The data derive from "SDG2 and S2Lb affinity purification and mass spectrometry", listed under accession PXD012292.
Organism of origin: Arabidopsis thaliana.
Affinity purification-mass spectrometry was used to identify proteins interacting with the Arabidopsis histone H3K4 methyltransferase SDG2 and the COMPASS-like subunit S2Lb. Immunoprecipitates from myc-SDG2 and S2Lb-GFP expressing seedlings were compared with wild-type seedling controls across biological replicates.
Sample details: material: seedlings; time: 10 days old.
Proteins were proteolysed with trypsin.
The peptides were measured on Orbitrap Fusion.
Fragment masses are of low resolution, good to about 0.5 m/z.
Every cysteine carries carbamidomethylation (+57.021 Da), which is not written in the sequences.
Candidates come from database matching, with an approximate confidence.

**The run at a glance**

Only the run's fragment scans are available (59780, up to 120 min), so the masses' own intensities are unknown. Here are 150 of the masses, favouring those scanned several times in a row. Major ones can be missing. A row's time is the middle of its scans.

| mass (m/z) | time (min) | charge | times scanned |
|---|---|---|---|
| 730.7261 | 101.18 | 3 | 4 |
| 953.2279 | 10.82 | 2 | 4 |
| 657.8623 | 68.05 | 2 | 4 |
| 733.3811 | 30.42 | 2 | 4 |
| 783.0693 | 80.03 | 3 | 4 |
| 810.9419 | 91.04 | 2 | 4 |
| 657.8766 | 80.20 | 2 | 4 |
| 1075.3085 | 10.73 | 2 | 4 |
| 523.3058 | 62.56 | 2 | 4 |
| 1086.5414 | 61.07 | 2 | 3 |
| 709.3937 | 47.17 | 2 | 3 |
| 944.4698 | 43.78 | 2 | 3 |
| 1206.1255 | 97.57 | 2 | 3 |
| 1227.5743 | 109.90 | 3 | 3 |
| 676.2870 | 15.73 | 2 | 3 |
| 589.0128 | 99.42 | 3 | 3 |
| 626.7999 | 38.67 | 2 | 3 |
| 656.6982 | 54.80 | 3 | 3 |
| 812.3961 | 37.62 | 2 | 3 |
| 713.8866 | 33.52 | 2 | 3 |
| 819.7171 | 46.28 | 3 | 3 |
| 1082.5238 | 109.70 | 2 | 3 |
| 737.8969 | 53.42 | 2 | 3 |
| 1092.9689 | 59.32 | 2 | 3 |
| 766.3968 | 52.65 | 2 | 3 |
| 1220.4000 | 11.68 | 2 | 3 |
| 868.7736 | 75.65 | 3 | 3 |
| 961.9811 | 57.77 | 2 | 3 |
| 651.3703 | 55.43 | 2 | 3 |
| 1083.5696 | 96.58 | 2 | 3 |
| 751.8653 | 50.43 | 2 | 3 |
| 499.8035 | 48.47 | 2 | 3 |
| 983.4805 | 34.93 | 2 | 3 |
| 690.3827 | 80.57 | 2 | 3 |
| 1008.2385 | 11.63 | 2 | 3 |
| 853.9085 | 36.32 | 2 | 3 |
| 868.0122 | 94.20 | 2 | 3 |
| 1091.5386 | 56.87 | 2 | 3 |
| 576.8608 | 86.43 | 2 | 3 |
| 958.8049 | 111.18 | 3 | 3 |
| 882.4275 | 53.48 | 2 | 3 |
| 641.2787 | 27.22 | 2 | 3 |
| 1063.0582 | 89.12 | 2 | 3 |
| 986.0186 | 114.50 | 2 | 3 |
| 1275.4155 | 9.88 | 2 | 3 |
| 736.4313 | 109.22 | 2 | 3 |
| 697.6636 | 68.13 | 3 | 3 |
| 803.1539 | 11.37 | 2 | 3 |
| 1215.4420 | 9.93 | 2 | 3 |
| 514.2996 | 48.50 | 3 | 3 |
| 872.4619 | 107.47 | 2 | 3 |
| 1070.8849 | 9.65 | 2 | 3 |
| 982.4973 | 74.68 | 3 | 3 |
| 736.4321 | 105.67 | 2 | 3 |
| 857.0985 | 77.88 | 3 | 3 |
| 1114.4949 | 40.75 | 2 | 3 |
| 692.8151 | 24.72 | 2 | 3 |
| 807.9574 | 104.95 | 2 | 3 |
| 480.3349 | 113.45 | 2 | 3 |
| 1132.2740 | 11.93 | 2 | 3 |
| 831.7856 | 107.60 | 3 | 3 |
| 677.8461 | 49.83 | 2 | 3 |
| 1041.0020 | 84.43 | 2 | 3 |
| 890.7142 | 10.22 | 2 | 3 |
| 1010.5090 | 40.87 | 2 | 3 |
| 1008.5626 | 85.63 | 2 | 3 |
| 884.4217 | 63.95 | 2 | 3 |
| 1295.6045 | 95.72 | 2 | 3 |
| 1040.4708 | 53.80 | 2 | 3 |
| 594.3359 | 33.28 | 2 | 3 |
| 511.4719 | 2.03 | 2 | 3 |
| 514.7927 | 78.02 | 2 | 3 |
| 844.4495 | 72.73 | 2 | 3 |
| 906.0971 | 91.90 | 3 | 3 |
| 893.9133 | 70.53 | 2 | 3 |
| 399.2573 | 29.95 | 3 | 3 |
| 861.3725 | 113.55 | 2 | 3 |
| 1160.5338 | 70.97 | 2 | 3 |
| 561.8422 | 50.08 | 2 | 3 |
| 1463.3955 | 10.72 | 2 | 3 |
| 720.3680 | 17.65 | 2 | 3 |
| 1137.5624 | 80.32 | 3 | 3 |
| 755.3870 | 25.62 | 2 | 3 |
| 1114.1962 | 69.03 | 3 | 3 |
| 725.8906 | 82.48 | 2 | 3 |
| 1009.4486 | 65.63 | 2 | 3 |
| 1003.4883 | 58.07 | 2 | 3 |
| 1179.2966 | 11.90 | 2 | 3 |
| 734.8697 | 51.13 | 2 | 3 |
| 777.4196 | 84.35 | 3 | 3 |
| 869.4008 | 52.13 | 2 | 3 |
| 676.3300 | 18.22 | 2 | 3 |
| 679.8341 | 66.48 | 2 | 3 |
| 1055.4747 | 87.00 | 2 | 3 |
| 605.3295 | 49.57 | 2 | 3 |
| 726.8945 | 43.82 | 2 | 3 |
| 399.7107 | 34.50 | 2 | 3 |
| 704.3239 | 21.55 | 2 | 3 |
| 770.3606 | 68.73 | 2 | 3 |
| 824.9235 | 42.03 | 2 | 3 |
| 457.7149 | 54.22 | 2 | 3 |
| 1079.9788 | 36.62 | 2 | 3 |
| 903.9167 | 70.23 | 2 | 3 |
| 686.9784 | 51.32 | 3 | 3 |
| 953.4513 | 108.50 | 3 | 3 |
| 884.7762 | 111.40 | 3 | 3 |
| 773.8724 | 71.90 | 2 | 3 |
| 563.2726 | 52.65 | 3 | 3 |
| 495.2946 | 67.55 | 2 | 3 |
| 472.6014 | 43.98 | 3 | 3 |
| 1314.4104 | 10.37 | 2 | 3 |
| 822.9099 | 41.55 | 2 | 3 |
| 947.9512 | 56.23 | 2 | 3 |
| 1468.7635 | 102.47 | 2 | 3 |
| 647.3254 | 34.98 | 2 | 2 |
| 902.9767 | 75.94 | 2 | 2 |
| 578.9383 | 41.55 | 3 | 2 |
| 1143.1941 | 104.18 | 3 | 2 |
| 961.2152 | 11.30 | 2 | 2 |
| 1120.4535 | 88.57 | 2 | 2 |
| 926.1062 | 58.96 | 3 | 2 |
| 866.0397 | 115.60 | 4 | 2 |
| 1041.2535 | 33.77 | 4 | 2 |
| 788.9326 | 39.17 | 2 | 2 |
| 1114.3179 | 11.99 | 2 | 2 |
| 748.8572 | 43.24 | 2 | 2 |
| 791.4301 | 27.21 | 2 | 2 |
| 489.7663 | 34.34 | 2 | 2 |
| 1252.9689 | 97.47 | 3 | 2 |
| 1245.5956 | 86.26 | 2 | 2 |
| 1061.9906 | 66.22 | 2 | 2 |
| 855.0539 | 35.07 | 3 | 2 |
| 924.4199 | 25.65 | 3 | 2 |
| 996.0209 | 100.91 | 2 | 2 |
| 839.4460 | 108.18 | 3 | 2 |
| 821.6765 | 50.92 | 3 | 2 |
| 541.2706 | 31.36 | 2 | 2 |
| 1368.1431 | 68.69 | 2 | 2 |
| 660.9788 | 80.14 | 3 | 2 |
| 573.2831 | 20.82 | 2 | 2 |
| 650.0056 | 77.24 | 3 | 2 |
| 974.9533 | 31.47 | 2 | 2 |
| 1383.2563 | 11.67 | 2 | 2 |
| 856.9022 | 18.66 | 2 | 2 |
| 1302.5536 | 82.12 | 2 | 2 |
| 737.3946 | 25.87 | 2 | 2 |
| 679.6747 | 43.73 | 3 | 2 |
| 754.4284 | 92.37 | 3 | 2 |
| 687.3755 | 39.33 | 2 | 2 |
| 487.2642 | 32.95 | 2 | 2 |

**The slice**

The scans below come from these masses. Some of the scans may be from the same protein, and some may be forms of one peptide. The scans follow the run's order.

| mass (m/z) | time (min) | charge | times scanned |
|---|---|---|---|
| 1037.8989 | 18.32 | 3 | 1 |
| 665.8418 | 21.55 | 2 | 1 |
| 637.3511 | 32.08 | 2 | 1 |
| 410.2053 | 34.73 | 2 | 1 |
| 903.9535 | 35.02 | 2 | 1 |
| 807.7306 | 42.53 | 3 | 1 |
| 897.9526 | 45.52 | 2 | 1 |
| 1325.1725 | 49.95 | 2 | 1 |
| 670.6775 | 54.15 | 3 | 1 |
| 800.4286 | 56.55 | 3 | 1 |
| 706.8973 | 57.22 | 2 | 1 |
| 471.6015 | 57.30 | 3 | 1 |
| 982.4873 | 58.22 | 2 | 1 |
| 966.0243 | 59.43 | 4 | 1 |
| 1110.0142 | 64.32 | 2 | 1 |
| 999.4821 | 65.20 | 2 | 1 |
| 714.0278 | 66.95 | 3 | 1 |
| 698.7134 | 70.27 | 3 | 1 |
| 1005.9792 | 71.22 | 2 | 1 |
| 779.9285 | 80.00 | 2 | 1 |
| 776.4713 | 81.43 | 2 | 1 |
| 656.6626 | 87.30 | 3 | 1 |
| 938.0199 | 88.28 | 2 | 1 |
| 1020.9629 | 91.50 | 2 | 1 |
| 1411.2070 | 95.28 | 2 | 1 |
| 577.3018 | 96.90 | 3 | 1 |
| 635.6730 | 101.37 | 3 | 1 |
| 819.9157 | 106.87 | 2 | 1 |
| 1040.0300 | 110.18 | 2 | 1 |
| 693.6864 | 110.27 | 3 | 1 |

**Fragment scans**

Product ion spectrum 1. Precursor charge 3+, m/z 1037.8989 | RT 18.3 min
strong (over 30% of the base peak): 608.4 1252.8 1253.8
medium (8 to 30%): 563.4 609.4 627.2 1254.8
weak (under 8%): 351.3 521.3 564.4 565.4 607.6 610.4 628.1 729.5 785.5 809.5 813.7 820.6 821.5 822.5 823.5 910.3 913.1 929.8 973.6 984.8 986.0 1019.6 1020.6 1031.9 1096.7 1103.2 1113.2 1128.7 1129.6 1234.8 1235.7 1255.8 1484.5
Best candidate: no confident match

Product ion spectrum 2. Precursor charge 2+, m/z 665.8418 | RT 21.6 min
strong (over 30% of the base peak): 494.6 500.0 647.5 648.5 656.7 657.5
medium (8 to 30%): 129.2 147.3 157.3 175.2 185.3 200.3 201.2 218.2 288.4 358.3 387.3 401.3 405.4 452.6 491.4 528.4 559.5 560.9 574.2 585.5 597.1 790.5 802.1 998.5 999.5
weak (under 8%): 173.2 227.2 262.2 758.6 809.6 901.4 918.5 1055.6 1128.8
Best candidate: QFHQALDSSVAK [0.99]
From: Probable galactinol--sucrose galactosyltransferase 6 (RFS6, Q8RX87)
Annotation: y1-H2O (129.2), y1 (147.3), y2-H2O (200.3), y2 (218.2), y5 (491.4), y10^2 (528.4), precursor-H2O^2 (656.7), y8 (790.5), y9-NH3 (901.4), y9 (918.5), y10 (1055.6)

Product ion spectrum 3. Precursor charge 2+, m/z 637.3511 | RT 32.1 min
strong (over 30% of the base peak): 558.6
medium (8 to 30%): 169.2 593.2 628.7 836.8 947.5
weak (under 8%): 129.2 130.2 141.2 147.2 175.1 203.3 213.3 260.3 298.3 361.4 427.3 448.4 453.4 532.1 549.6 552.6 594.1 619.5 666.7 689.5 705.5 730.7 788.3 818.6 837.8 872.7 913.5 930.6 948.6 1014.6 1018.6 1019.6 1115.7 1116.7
Best candidate: SRGPCEIITLK [0.65]
From: Protein TIC 56, chloroplastic (TIC56, Q7Y1W1), if the peptide is right
Annotation: y1-H2O (129.2), y1 (147.2), y2 (260.3), y3 (361.4), b5 (558.6), precursor-H2O^2 (628.7), b8 (913.5), b9 (1014.6)

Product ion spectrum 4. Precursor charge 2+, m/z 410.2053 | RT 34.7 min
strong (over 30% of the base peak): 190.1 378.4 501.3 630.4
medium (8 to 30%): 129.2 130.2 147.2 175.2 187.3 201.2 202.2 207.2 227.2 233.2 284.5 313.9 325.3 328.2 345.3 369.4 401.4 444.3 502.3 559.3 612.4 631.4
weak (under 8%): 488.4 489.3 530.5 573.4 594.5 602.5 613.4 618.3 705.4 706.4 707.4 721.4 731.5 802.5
Best candidate: [Acetyl]-M[Oxidation]EGVGLR [0.99]
From: Alkaline/neutral invertase CINV1 (CINV1, Q9LQF2)
Annotation: y1 (175.2), b1 (190.1), y3-NH3 (328.2), y3 (345.3), precursor-H2O^2 (401.4), y4 (444.3), y5 (501.3), y5 iso1 (502.3), y6-H2O (612.4), y6 (630.4), y6 iso1 (631.4)

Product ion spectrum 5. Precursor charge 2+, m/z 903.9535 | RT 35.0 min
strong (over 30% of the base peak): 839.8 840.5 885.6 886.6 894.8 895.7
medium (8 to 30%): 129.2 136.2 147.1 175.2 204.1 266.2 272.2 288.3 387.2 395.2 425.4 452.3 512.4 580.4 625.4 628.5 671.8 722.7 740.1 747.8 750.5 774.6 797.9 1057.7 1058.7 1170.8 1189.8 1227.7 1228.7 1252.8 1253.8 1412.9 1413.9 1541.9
Best candidate: GAHEGQGLGNNFLSHIR [0.99]
From: Obg-like ATPase 1 (YchF1, Q9SA73)
Annotation: b2 (129.2), y1 (175.2), b3 (266.2), y2 (288.3), b4 (395.2), y3 (425.4), b5 (452.3), y4 (512.4), b6 (580.4), y5 (625.4), b8 (750.5), y15^2 (839.8), y7 (886.6), precursor-H2O^2 (894.8), y9 (1057.7), y9 iso1 (1058.7), y10 (1170.8), y11 (1227.7), y11 iso1 (1228.7), y13 (1412.9), y13 iso1 (1413.9), y14 (1541.9)

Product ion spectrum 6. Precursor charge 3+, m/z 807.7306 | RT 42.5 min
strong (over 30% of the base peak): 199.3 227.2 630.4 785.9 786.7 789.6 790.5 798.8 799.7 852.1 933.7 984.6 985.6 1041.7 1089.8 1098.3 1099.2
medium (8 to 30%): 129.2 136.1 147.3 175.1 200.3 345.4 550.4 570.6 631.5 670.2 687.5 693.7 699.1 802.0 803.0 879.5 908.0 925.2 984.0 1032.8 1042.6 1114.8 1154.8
Best candidate: IIIDTYGGW[Oxidation]GAHGGGAFSGKDPTK [0.30]
From: S-adenosylmethionine synthase 3 (METK3, Q9SJL8) (or a close relative), if the peptide is right
Annotation: y1-H2O (129.2), Imm-Y (136.1), y1 (147.3), a2 (199.3), b2 (227.2), y3 (345.4), y15^2 (693.7), b14-H2O^2 (699.1), precursor-H2O^3 (802.0), y18^2 (852.1), y8 (879.5), y19^2 (933.7), y20^2 (984.0), y21-H2O^2 (1032.8), y21^2 (1041.7), y22^2 (1098.3), y23^2 (1154.8)

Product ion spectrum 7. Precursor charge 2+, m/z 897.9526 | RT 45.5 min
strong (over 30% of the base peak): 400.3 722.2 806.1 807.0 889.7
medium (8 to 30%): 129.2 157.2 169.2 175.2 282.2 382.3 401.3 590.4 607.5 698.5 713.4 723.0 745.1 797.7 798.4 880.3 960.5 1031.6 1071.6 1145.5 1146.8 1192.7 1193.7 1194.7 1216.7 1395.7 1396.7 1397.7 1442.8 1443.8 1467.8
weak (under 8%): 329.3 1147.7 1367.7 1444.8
Best candidate: ALPAPEANAELQSNVDR [0.99]
From: Probable serine/threonine-protein kinase At1g54610 (At1g54610, Q9ZVM9)
Annotation: a2 or y1-H2O (157.2), y1 (175.2), b3 (282.2), y5 (590.4), y13^2 (722.2), y15^2 (806.1), y8 (960.5), y9 (1031.6), y10 (1145.5), y11 (1216.7), y13 (1442.8), y13 iso1 (1443.8)

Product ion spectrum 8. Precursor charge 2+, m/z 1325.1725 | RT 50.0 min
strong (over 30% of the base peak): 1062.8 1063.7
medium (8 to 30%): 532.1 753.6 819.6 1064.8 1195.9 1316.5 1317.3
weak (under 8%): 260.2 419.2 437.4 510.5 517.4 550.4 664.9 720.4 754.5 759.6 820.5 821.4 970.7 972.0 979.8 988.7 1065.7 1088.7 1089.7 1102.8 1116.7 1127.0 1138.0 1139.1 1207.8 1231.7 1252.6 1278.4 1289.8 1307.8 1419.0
Best candidate: VHTVLISTQHDETVTNDEIAADLK [0.99]
From: S-adenosylmethionine synthase 3 (METK3, Q9SJL8) (or a close relative)
Annotation: y2 (260.2), b4-H2O (419.2), b4 (437.4), y5 (517.4), b5 (550.4), y7 (759.6), y9-H2O (970.7), y9 (988.7), a10 (1088.7), y10 (1089.7), b10 (1116.7), b22^2 (1195.9), b11 (1231.7), y12 (1289.8), precursor-H2O^2 (1316.5)

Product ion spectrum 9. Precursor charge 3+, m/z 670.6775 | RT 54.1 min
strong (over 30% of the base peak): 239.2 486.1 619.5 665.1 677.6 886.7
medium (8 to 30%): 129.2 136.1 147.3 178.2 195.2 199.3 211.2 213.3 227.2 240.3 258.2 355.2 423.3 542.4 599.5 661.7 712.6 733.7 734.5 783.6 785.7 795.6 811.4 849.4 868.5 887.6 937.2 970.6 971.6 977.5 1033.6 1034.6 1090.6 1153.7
Best candidate: HTPEVDKLLNEDPVFEK [0.50]; else HTPEVDKILNEDPVFEK [0.50]
Mass alone cannot separate the I and L versions.
From: Protein TIC 56, chloroplastic (TIC56, Q7Y1W1)
Annotation (best match): y1-H2O (129.2), y1 (147.3), a2 (211.2), b2 (239.2), y2-H2O (258.2), y3 (423.3), y5 (619.5), precursor-H2O^3 (665.1), y6 (734.5), b14-H2O^2 (785.7), y15^2 (886.7), y16^2 (937.2), y8 (977.5), b9 (1033.6), b9 iso1 (1034.6), y9 (1090.6)

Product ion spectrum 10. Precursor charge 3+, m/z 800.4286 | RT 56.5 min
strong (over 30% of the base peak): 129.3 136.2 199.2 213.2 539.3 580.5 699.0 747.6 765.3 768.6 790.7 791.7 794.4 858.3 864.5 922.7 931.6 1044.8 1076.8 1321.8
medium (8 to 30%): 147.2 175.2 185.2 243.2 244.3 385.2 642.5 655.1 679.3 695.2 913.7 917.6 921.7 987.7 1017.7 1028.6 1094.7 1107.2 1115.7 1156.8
Best candidate: VLVNIEQQSPDIAQGVH[Oxidation]GHLTK [0.20]; else VLVNIEQQSPDIAQGVHGH[Oxidation]LTK [0.20]
The peaks do not settle the modification site.
From: S-adenosylmethionine synthase 3 (METK3, Q9SJL8) (or a close relative), if the peptide is right
Annotation (best match): y1-H2O (129.3), y1 (147.2), a2 (185.2), b2 (213.2), b5 (539.3), y13^2 (695.2), b14^2 (768.6), y8 (864.5), y18^2 (987.7), y19^2 (1044.8), b20^2 (1076.8)

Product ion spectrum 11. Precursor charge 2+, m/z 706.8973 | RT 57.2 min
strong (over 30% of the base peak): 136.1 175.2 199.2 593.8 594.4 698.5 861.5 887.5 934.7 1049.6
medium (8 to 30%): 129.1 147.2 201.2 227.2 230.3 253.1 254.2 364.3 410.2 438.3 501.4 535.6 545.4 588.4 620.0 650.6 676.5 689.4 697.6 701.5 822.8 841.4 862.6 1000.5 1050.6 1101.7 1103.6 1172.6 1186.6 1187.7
Best candidate: LLHDYLLQIER [0.99]
From: GDSL esterase/lipase At2g03980 (At2g03980, Q9SIF5)
Annotation: Imm-Y (136.1), y1 (175.2), a2 (199.2), b2 (227.2), b3 (364.3), y4 (545.4), y9^2 (593.8), b10^2 (620.0), y10^2 (650.6), y7 (934.7), y8 (1049.6), y8 iso1 (1050.6), y9 (1186.6), y9 iso1 (1187.7)

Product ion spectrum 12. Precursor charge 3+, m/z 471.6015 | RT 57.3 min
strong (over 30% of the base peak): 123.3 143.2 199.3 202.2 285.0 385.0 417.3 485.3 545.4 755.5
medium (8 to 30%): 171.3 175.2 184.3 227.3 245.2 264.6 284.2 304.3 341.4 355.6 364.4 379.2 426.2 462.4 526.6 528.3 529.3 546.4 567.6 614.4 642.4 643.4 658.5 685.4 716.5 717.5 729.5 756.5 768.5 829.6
Same neutral mass as scan 11, at another charge and at about the same time. Shared peaks include that scan's b2, b3, y1 and y4.
Best candidate: LLHDYLLQIER [0.99]
From: GDSL esterase/lipase At2g03980 (At2g03980, Q9SIF5)
Annotation: y1 (175.2), a2 (199.3), b2 (227.3), y2 (304.3), b3 (364.4), y3 (417.3), y4-NH3 (528.3), y4 (545.4), y4 iso1 (546.4), b5 (642.4), b5 iso1 (643.4), y5 (658.5), b6 (755.5), b6 iso1 (756.5)

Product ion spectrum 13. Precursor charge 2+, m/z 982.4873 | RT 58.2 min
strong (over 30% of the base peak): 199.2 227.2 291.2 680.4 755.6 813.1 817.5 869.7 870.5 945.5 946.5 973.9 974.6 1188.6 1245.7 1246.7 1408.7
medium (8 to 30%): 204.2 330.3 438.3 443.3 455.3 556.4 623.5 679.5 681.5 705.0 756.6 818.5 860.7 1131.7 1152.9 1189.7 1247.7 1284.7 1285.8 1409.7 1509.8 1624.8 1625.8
Best candidate: IIIDTYGGWGAHGGGAFSGK [0.99]
From: S-adenosylmethionine synthase 3 (METK3, Q9SJL8) (or a close relative)
Annotation: a2 (199.2), y2 (204.2), b2 (227.2), y3 (291.2), y4 (438.3), b4 (455.3), b5 (556.4), y7 or y14^2 (623.5), y8 (680.4), y8 iso1 (681.5), y15^2 (705.0), y16^2 (755.6), y17^2 (813.1), y9 (817.5), y9 iso1 (818.5), y18-H2O^2 (860.7), y18^2 (869.7), y11 (945.5), y11 iso1 (946.5), precursor-H2O^2 (973.9), y12 (1131.7), y13 (1188.6), y13 iso1 (1189.7), y14 (1245.7), y14 iso1 (1246.7), b12 (1284.7), b12 iso1 (1285.8), y15 (1408.7), y15 iso1 (1409.7), y16 (1509.8), y17 (1624.8), y17 iso1 (1625.8)

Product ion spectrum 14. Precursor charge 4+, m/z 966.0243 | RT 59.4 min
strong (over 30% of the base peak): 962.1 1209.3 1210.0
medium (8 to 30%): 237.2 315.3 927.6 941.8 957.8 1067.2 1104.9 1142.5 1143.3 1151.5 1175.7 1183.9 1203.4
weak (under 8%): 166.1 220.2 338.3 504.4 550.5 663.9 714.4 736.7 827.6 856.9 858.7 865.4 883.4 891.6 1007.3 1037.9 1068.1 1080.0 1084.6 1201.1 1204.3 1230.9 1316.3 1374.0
Best candidate: VHTVLISTQHDETVTNDEIAADLKEHVIKPVIPAK [0.90]
From: S-adenosylmethionine synthase 3 (METK3, Q9SJL8)
Annotation: b2 (237.2), y3 (315.3), b3 (338.3), b5 (550.5), y13^2 (736.7), b19^2 or y29^3 (1067.2), y10-NH3 (1084.6), y30^3 (1104.9), y31^3 or y21-H2O^2 (1142.5), y21^2 (1151.5), y32^3 (1175.7), y22^2 (1201.1), y33^3 (1209.3), y11 (1230.9)

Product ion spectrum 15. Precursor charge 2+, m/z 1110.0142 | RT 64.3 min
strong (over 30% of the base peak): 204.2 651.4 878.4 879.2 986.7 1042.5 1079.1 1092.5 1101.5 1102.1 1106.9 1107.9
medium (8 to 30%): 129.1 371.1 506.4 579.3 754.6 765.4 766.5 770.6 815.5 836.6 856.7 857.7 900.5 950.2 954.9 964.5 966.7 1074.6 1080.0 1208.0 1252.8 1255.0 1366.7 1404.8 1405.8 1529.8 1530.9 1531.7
Best candidate: YTGVLGVYNCQGAAWSSTER [0.90]
From: Probable galactinol--sucrose galactosyltransferase 6 (RFS6, Q8RX87)
Annotation: a5 (506.4), y5 (579.3), y6 (765.4), y6 iso1 (766.5), y7 (836.6), y9 (964.5), y10-H2O (1074.6), y10 (1092.5), precursor-H2O^2 (1101.5), y11 (1252.8), y12 (1366.7), y13 (1529.8), y13 iso1 (1530.9)

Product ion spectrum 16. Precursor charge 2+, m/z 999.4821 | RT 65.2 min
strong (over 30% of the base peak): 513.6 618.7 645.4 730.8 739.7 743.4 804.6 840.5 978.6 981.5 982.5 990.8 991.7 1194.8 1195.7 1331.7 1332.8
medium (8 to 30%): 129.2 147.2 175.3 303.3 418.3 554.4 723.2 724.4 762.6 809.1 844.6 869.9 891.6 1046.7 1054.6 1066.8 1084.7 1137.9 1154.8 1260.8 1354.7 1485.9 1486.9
Best candidate: FYNELHSYLADAGVDGVK [0.99]
From: Probable galactinol--sucrose galactosyltransferase 6 (RFS6, Q8RX87)
Annotation: y1-H2O (129.2), y1 (147.2), y3 (303.3), y4 (418.3), b4 or y11^2 (554.4), y7 (645.4), y14^2 (723.2), b6 (804.6), y16^2 (844.6), b7 (891.6), precursor-H2O^2 (990.8), b8 (1054.6), y12 (1194.8), y12 iso1 (1195.7), y13 (1331.7), y13 iso1 (1332.8)

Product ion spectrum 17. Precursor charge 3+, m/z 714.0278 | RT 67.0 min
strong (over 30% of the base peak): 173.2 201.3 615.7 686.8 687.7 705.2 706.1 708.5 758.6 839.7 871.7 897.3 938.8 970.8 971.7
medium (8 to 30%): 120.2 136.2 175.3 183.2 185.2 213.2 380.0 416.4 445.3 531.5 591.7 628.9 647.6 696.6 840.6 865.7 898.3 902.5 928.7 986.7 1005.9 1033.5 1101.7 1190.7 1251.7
Best candidate: EAFDFRPGMM[Oxidation]AINLDLKR [0.75]; else EAFDFRPGM[Oxidation]MAINLDLKR [0.25]
The peaks do not settle the modification site.
From: S-adenosylmethionine synthase 3 (METK3, Q9SJL8)
Annotation (best match): Imm-F (120.2), a2 (173.2), y1 (175.3), b2-H2O (183.2), b2 (201.3), y6^2 (380.0), y3 (416.4), b4-H2O (445.3), y4 (531.5), y16^3 (647.6), precursor-H2O^3 (708.5), y6 (758.6), y14^2 (839.7), y7 (871.7), y15^2 (897.3), b8-H2O (902.5), y16^2 (970.8), b9-H2O (1033.5), b11-H2O (1251.7)

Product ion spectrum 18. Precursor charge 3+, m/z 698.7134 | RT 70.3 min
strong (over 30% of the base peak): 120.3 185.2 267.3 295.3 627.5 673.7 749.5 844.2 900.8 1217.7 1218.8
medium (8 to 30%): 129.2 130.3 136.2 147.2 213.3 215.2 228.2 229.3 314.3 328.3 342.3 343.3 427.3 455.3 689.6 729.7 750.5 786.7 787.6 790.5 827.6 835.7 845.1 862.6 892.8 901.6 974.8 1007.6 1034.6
Best candidate: FFINNIKPLGCYPNVVAK [0.99]
From: GDSL esterase/lipase At2g03980 (At2g03980, Q9SIF5)
Annotation: Imm-F (120.3), y1-H2O (129.2), Imm-Y (136.2), y1 (147.2), a2 (267.3), b2 (295.3), y6^2 (314.3), y6 (627.5), y12^2 (673.7), b6 (749.5), b6 iso1 (750.5), y7 (790.5), y15^2 (844.2), y16^2 (900.8), b17^2 or b8 (974.8), y9 (1007.6), y11 (1217.7), y11 iso1 (1218.8)

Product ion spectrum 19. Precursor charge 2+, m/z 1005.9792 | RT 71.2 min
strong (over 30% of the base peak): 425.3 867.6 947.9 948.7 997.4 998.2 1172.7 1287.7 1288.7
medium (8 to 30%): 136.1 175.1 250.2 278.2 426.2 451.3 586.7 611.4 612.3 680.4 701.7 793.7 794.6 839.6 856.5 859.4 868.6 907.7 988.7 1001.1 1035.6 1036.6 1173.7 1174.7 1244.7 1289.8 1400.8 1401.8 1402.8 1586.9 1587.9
Best candidate: NYFWLDHQNLNDIYR [0.99]
From: Alkaline/neutral invertase CINV1 (CINV1, Q9LQF2)
Annotation: Imm-Y (136.1), y1 (175.1), a2 (250.2), b2 (278.2), b3 (425.3), b3 iso1 (426.2), y3 (451.3), b4 (611.4), b4 iso1 (612.3), y5 (680.4), b6 (839.6), y13^2 (867.6), y7 (907.7), precursor-H2O^2 (997.4), y8 (1035.6), y8 iso1 (1036.6), y9 (1172.7), y9 iso1 (1173.7), y10 (1287.7), y10 iso1 (1288.7), y11 (1400.8), y11 iso1 (1401.8), y12 (1586.9), y12 iso1 (1587.9)

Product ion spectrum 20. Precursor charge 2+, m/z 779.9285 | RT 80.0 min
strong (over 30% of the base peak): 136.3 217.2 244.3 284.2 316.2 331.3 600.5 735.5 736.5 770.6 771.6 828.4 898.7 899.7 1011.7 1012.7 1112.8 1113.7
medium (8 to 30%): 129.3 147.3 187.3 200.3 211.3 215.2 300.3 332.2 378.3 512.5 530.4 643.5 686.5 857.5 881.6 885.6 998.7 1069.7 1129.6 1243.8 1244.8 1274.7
Best candidate: TDVMTLQGLGLVSPK [0.99]
From: Probable galactinol--sucrose galactosyltransferase 6 (RFS6, Q8RX87)
Annotation: y1-H2O (129.3), y1 (147.3), b2 (217.2), y2 (244.3), b3 (316.2), y3 (331.3), b5-H2O (530.4), y6 (600.5), b6-H2O (643.5), y8 (770.6), b8-H2O (828.4), y9-NH3 (881.6), y9 (898.7), y9 iso1 (899.7), b10-H2O (998.7), y10 (1011.7), y10 iso1 (1012.7), y11 (1112.8), y11 iso1 (1113.7), b11 (1129.6), y12 (1243.8), y12 iso1 (1244.8)

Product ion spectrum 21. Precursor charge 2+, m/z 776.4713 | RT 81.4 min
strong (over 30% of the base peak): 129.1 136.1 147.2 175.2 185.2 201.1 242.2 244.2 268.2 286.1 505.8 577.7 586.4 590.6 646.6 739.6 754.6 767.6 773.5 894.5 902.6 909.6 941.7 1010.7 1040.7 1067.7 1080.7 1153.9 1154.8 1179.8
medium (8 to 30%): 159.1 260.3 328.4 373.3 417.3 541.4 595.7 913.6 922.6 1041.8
Best candidate: [Delta:H(2)C(2)]-TGTIPDKDILVLIK [0.70]
From: S-adenosylmethionine synthase 3 (METK3, Q9SJL8), if the peptide is right
Annotation: y1-H2O (129.1), y1 (147.2), b2 (185.2), y2-H2O (242.2), y2 (260.3), b3-H2O (268.2), b3 (286.1), y3 (373.3), y10^2 (577.7), b11^2 (590.6), b7 (739.6), precursor-H2O^2 (767.6), y8 (941.7), b10 (1080.7), y10 (1153.9), b11 (1179.8)

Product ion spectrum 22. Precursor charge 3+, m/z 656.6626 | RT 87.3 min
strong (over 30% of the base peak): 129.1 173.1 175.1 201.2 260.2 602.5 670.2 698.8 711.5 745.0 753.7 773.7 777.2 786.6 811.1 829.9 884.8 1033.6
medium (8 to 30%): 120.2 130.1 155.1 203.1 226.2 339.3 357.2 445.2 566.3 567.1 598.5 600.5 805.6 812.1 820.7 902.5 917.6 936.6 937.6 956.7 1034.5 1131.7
Best candidate: EAFDFRPGMMAINLDLK [0.90]
From: S-adenosylmethionine synthase 3 (METK3, Q9SJL8)
Annotation: Imm-F (120.2), y1-H2O (129.1), a2 (173.1), b2 (201.2), y2 (260.2), y3-H2O (357.2), b4-H2O (445.2), y5 (602.5), y13^2 (753.7), y7 (786.6), y14^2 (811.1), y15^2 (884.8), b16-H2O^2 or b8-H2O (902.5), y8 (917.6)

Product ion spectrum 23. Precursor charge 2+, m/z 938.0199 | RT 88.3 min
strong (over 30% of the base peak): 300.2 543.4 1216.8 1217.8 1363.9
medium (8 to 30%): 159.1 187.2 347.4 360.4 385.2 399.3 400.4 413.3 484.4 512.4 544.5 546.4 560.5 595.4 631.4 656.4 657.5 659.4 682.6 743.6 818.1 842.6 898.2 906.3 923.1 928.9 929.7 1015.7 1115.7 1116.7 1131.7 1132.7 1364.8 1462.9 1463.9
Best candidate: GELIVM[Oxidation]PYNVSLPVSLK [0.99]
From: Probable galactinol--sucrose galactosyltransferase 6 (RFS6, Q8RX87)
Annotation: a2 (159.1), b2 (187.2), b3 (300.2), y3 (347.4), a4 (385.2), b4 (413.3), a5 (484.4), b5 (512.4), y5 (543.4), y5 iso1 (544.5), y10^2 (560.5), a6 (631.4), y6 (656.4), b6 (659.4), y12^2 (682.6), y7 (743.6), y8 (842.6), b9-H2O (1015.7), b10-NH3 (1115.7), b10-NH3 iso1 (1116.7), b10 (1132.7), y11 (1216.8), y11 iso1 (1217.8), y12 (1363.9), y12 iso1 (1364.8), y13 (1462.9), y13 iso1 (1463.9)

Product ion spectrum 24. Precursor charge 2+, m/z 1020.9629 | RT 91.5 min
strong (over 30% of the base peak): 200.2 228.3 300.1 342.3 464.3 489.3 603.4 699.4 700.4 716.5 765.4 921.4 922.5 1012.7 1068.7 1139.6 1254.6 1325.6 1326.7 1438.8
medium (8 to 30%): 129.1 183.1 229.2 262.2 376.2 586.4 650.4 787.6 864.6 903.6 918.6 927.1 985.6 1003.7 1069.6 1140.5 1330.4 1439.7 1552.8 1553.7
Best candidate: NLNFNIADAFGVDGEKSDD [0.99]
From: Calcium-dependent protein kinase 11 (CPK11, Q39016)
Annotation: a2 (200.2), b2 (228.3), b3 (342.3), y4 (464.3), b4 (489.3), b5-NH3 (586.4), b5 (603.4), y6 (650.4), b6-NH3 (699.4), b6 (716.5), y7 (765.4), b7 (787.6), y8 (864.6), y9 (921.4), y9 iso1 (922.5), y10 (1068.7), y10 iso1 (1069.6), y11 (1139.6), y11 iso1 (1140.5), y12 (1254.6), y13 (1325.6), y13 iso1 (1326.7), y14 (1438.8), y14 iso1 (1439.7), y15 (1552.8), y15 iso1 (1553.7)

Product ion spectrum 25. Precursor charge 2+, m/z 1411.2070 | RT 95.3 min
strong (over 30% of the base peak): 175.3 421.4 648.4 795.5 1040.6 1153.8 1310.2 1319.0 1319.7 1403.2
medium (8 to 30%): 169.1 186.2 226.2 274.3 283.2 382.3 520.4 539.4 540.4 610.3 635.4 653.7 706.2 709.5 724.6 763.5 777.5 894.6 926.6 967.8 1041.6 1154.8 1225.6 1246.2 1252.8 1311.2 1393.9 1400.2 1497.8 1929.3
Best candidate: GQPVGTLAAVDNTTDEVLNYDQVFVR [0.99]
From: Alkaline/neutral invertase CINV1 (CINV1, Q9LQF2)
Annotation: b2-NH3 (169.1), y1 (175.3), b2 (186.2), y2 (274.3), b3 (283.2), b4 (382.3), y3 (421.4), y4 (520.4), b7-H2O (635.4), y5 (648.4), b7 (653.7), b8-H2O (706.2), b8 (724.6), y6 (763.5), b9-H2O (777.5), b9 (795.5), b10 (894.6), y7 (926.6), y8 (1040.6), y8 iso1 (1041.6), y9 (1153.8), y9 iso1 (1154.8), y10 (1252.8), y24^2 (1319.0), precursor-NH3^2 (1403.2)

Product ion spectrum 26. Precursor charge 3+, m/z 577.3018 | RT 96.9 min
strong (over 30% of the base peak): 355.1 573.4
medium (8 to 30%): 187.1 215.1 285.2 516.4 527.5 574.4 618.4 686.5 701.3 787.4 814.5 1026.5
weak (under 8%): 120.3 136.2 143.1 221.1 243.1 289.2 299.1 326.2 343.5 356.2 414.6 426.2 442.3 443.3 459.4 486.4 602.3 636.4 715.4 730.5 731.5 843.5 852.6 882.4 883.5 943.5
Best candidate: VDVQCVLETLGGGLGGR [0.99]
From: Probable galactinol--sucrose galactosyltransferase 6 (RFS6, Q8RX87)
Annotation: a2 (187.1), b2 (215.1), y3 (289.2), y5 (459.4), y6 (516.4), y7 (573.4), y7 iso1 (574.4), b5 (602.3), y8 (686.5), b6 (701.3), y9 (787.4), b7 (814.5), b8 (943.5), b9-H2O (1026.5)

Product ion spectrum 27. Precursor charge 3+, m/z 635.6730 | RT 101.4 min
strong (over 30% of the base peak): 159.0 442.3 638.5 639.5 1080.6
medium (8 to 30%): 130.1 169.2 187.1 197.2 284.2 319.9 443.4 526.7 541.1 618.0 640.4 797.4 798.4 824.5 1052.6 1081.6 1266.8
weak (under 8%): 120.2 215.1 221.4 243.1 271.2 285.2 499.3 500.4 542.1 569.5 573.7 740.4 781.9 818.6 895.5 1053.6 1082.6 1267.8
Best candidate: DFVHLAGGPWWPVPLGR at M+1 [0.90]
From: Peroxidase 70 (PER70, Q9FMI7)
Annotation: Imm-F (120.2), Imm-W (159.0), y2-NH3 (215.1), y5^2 (271.2), y6^2 (319.9), y4 (442.3), y4 iso1 (443.4), b4 (499.3), b10^2 (541.1), y6 (638.5), y6 iso1 (639.5), b7 (740.4), b8 (797.4), b8 iso1 (798.4), y7 (824.5), a10 (1052.6), b10 (1080.6), b10 iso1 (1081.6), b11 (1266.8), b11 iso1 (1267.8)

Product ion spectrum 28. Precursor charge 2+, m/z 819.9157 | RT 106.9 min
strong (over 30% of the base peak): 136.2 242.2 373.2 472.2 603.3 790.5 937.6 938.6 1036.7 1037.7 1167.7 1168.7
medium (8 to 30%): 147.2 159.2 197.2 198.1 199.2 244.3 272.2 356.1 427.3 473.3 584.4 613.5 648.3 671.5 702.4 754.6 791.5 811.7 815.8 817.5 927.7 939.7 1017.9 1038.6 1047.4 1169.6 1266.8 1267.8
Best candidate: [Delta:H(2)C(2)]-TNMVMVFGEITTAAK [0.85]
From: S-adenosylmethionine synthase 3 (METK3, Q9SJL8)
Annotation: y1 (147.2), b2 (242.2), y3-NH3 (272.2), b3-NH3 (356.1), b3 (373.2), b4 (472.2), b4 iso1 (473.3), y11^2 (584.4), b5 (603.3), b6 (702.4), y8 (790.5), y8 iso1 (791.5), precursor-NH3^2 (811.7), y9 (937.6), y9 iso1 (938.6), y10 (1036.7), y10 iso1 (1037.7), y11 (1167.7), y11 iso1 (1168.7), y12 (1266.8), y12 iso1 (1267.8)

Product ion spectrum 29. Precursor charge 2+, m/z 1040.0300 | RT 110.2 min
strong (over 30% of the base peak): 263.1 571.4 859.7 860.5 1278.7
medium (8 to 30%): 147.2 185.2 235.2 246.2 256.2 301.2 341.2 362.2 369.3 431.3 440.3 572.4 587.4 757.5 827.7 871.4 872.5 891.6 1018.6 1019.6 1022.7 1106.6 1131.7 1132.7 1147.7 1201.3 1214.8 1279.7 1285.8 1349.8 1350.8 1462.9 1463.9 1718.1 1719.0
Best candidate: DFVPSALAFLM[Oxidation]NGEPDIVK [0.99]
From: Alkaline/neutral invertase CINV1 (CINV1, Q9LQF2) (or a close relative)
Annotation: y1 (147.2), a2 (235.2), y2 or b2-NH3 (246.2), b2 (263.1), b3 (362.2), a4 (431.3), y5 (571.4), y5 iso1 (572.4), y7 (757.5), y16^2 (859.7), y8 (871.4), y9 (1018.6), y9 iso1 (1019.6), y10 (1131.7), y11 (1278.7), y11 iso1 (1279.7), y12 (1349.8), y12 iso1 (1350.8), y13 (1462.9), y13 iso1 (1463.9), y16 (1718.1), y16 iso1 (1719.0)

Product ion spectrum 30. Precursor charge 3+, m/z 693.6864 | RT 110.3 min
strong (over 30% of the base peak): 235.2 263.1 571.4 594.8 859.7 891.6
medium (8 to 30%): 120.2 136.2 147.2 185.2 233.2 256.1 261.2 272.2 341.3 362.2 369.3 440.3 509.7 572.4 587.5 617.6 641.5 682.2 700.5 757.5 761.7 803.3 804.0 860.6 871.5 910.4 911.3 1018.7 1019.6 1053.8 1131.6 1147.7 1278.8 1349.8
The same neutral mass as scan 29, at another charge and at about the same time. The peaks in common include scan 29's y5, y7, y8, y9, y10, y11, y12 and y16^2.
Best candidate: DFVPSALAFLM[Oxidation]NGEPDIVK [0.99]
From: Alkaline/neutral invertase CINV1 (CINV1, Q9LQF2) (or a close relative)
Annotation: Imm-F (120.2), y1 (147.2), a2 (235.2), b2 (263.1), y3-H2O (341.3), b3 (362.2), y9^2 (509.7), y5 (571.4), y5 iso1 (572.4), y6 (700.5), y7 (757.5), b15^2 (803.3), y16^2 (859.7), y8 (871.5), y9 (1018.7), y9 iso1 (1019.6), y10 (1131.6), y11 (1278.8), y12 (1349.8)

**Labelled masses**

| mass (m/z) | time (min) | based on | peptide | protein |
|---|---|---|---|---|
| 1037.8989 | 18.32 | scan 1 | unassigned | - |
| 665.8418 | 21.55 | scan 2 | QFHQALDSSVAK | RFS6 |
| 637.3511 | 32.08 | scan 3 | SRGPCEIITLK (uncertain) | TIC56, if the peptide is right |
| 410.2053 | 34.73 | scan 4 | [Acetyl]-M[Oxidation]EGVGLR | CINV1 |
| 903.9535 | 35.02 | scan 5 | GAHEGQGLGNNFLSHIR | YchF1 |
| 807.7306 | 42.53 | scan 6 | IIIDTYGGW[Oxidation]GAHGGGAFSGKDPTK (only a guess) | METK3 (or a close relative), if the peptide is right |
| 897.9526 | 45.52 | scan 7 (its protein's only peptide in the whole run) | ALPAPEANAELQSNVDR | At1g54610 (rests on one peptide) |
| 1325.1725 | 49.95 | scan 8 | VHTVLISTQHDETVTNDEIAADLK | METK3 (or a close relative) |
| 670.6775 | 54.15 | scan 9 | HTPEVDKLLNEDPVFEK (I or L uncertain) | TIC56 |
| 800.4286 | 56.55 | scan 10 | VLVNIEQQSPDIAQGVH[Oxidation]GHLTK (only a guess) | METK3 (or a close relative), if the peptide is right |
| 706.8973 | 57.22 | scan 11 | LLHDYLLQIER | At2g03980 |
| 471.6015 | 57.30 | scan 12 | LLHDYLLQIER | At2g03980 |
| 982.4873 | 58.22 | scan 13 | IIIDTYGGWGAHGGGAFSGK | METK3 (or a close relative) |
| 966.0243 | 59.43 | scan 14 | VHTVLISTQHDETVTNDEIAADLKEHVIKPVIPAK | METK3 |
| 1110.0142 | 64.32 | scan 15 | YTGVLGVYNCQGAAWSSTER | RFS6 |
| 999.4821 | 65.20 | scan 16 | FYNELHSYLADAGVDGVK | RFS6 |
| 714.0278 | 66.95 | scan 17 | EAFDFRPGMM[Oxidation]AINLDLKR (site uncertain) | METK3 |
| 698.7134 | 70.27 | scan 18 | FFINNIKPLGCYPNVVAK | At2g03980 |
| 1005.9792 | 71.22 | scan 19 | NYFWLDHQNLNDIYR | CINV1 |
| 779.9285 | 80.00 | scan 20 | TDVMTLQGLGLVSPK | RFS6 |
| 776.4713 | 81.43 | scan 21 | [Delta:H(2)C(2)]-TGTIPDKDILVLIK (uncertain) | METK3, if the peptide is right |
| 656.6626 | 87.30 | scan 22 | EAFDFRPGMMAINLDLK | METK3 |
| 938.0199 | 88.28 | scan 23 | GELIVM[Oxidation]PYNVSLPVSLK | RFS6 |
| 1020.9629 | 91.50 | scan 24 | NLNFNIADAFGVDGEKSDD | CPK11 |
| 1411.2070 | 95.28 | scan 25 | GQPVGTLAAVDNTTDEVLNYDQVFVR | CINV1 |
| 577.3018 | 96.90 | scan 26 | VDVQCVLETLGGGLGGR | RFS6 |
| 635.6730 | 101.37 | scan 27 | DFVHLAGGPWWPVPLGR at M+1 | PER70 |
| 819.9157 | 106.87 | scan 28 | [Delta:H(2)C(2)]-TNMVMVFGEITTAAK | METK3 |
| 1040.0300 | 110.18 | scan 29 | DFVPSALAFLM[Oxidation]NGEPDIVK | CINV1 (or a close relative) |
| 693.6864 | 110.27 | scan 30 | DFVPSALAFLM[Oxidation]NGEPDIVK | CINV1 (or a close relative) |

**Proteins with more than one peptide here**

- Scans 2, 15, 16, 20, 23 and 26: 6 peptides of Probable galactinol--sucrose galactosyltransferase 6 (RFS6, Q8RX87). These scans cover residues 345-359, 364-398, 404-415, 560-579 and 625-641 of its 749 residues.
- Scans 4, 19, 25, 29 and 30: 4 peptides of Alkaline/neutral invertase CINV1 (CINV1, Q9LQF2). These scans cover residues 1-7, 101-145 and 316-330 of its 551 residues. 1 of the peptides could also come from a close relative.
- Scans 8, 13, 14, 17, 22 and 28: 6 peptides of S-adenosylmethionine synthase 3 (METK3, Q9SJL8). These scans cover residues 48-62, 188-222, 254-273 and 339-356 of its 390 residues. 2 of the peptides could also come from a close relative. Scans 6, 10 and 21 may belong here too.
- Scans 11, 12 and 18: 2 peptides of GDSL esterase/lipase At2g03980 (At2g03980, Q9SIF5). These scans cover residues 203-213 and 222-239 of its 367 residues.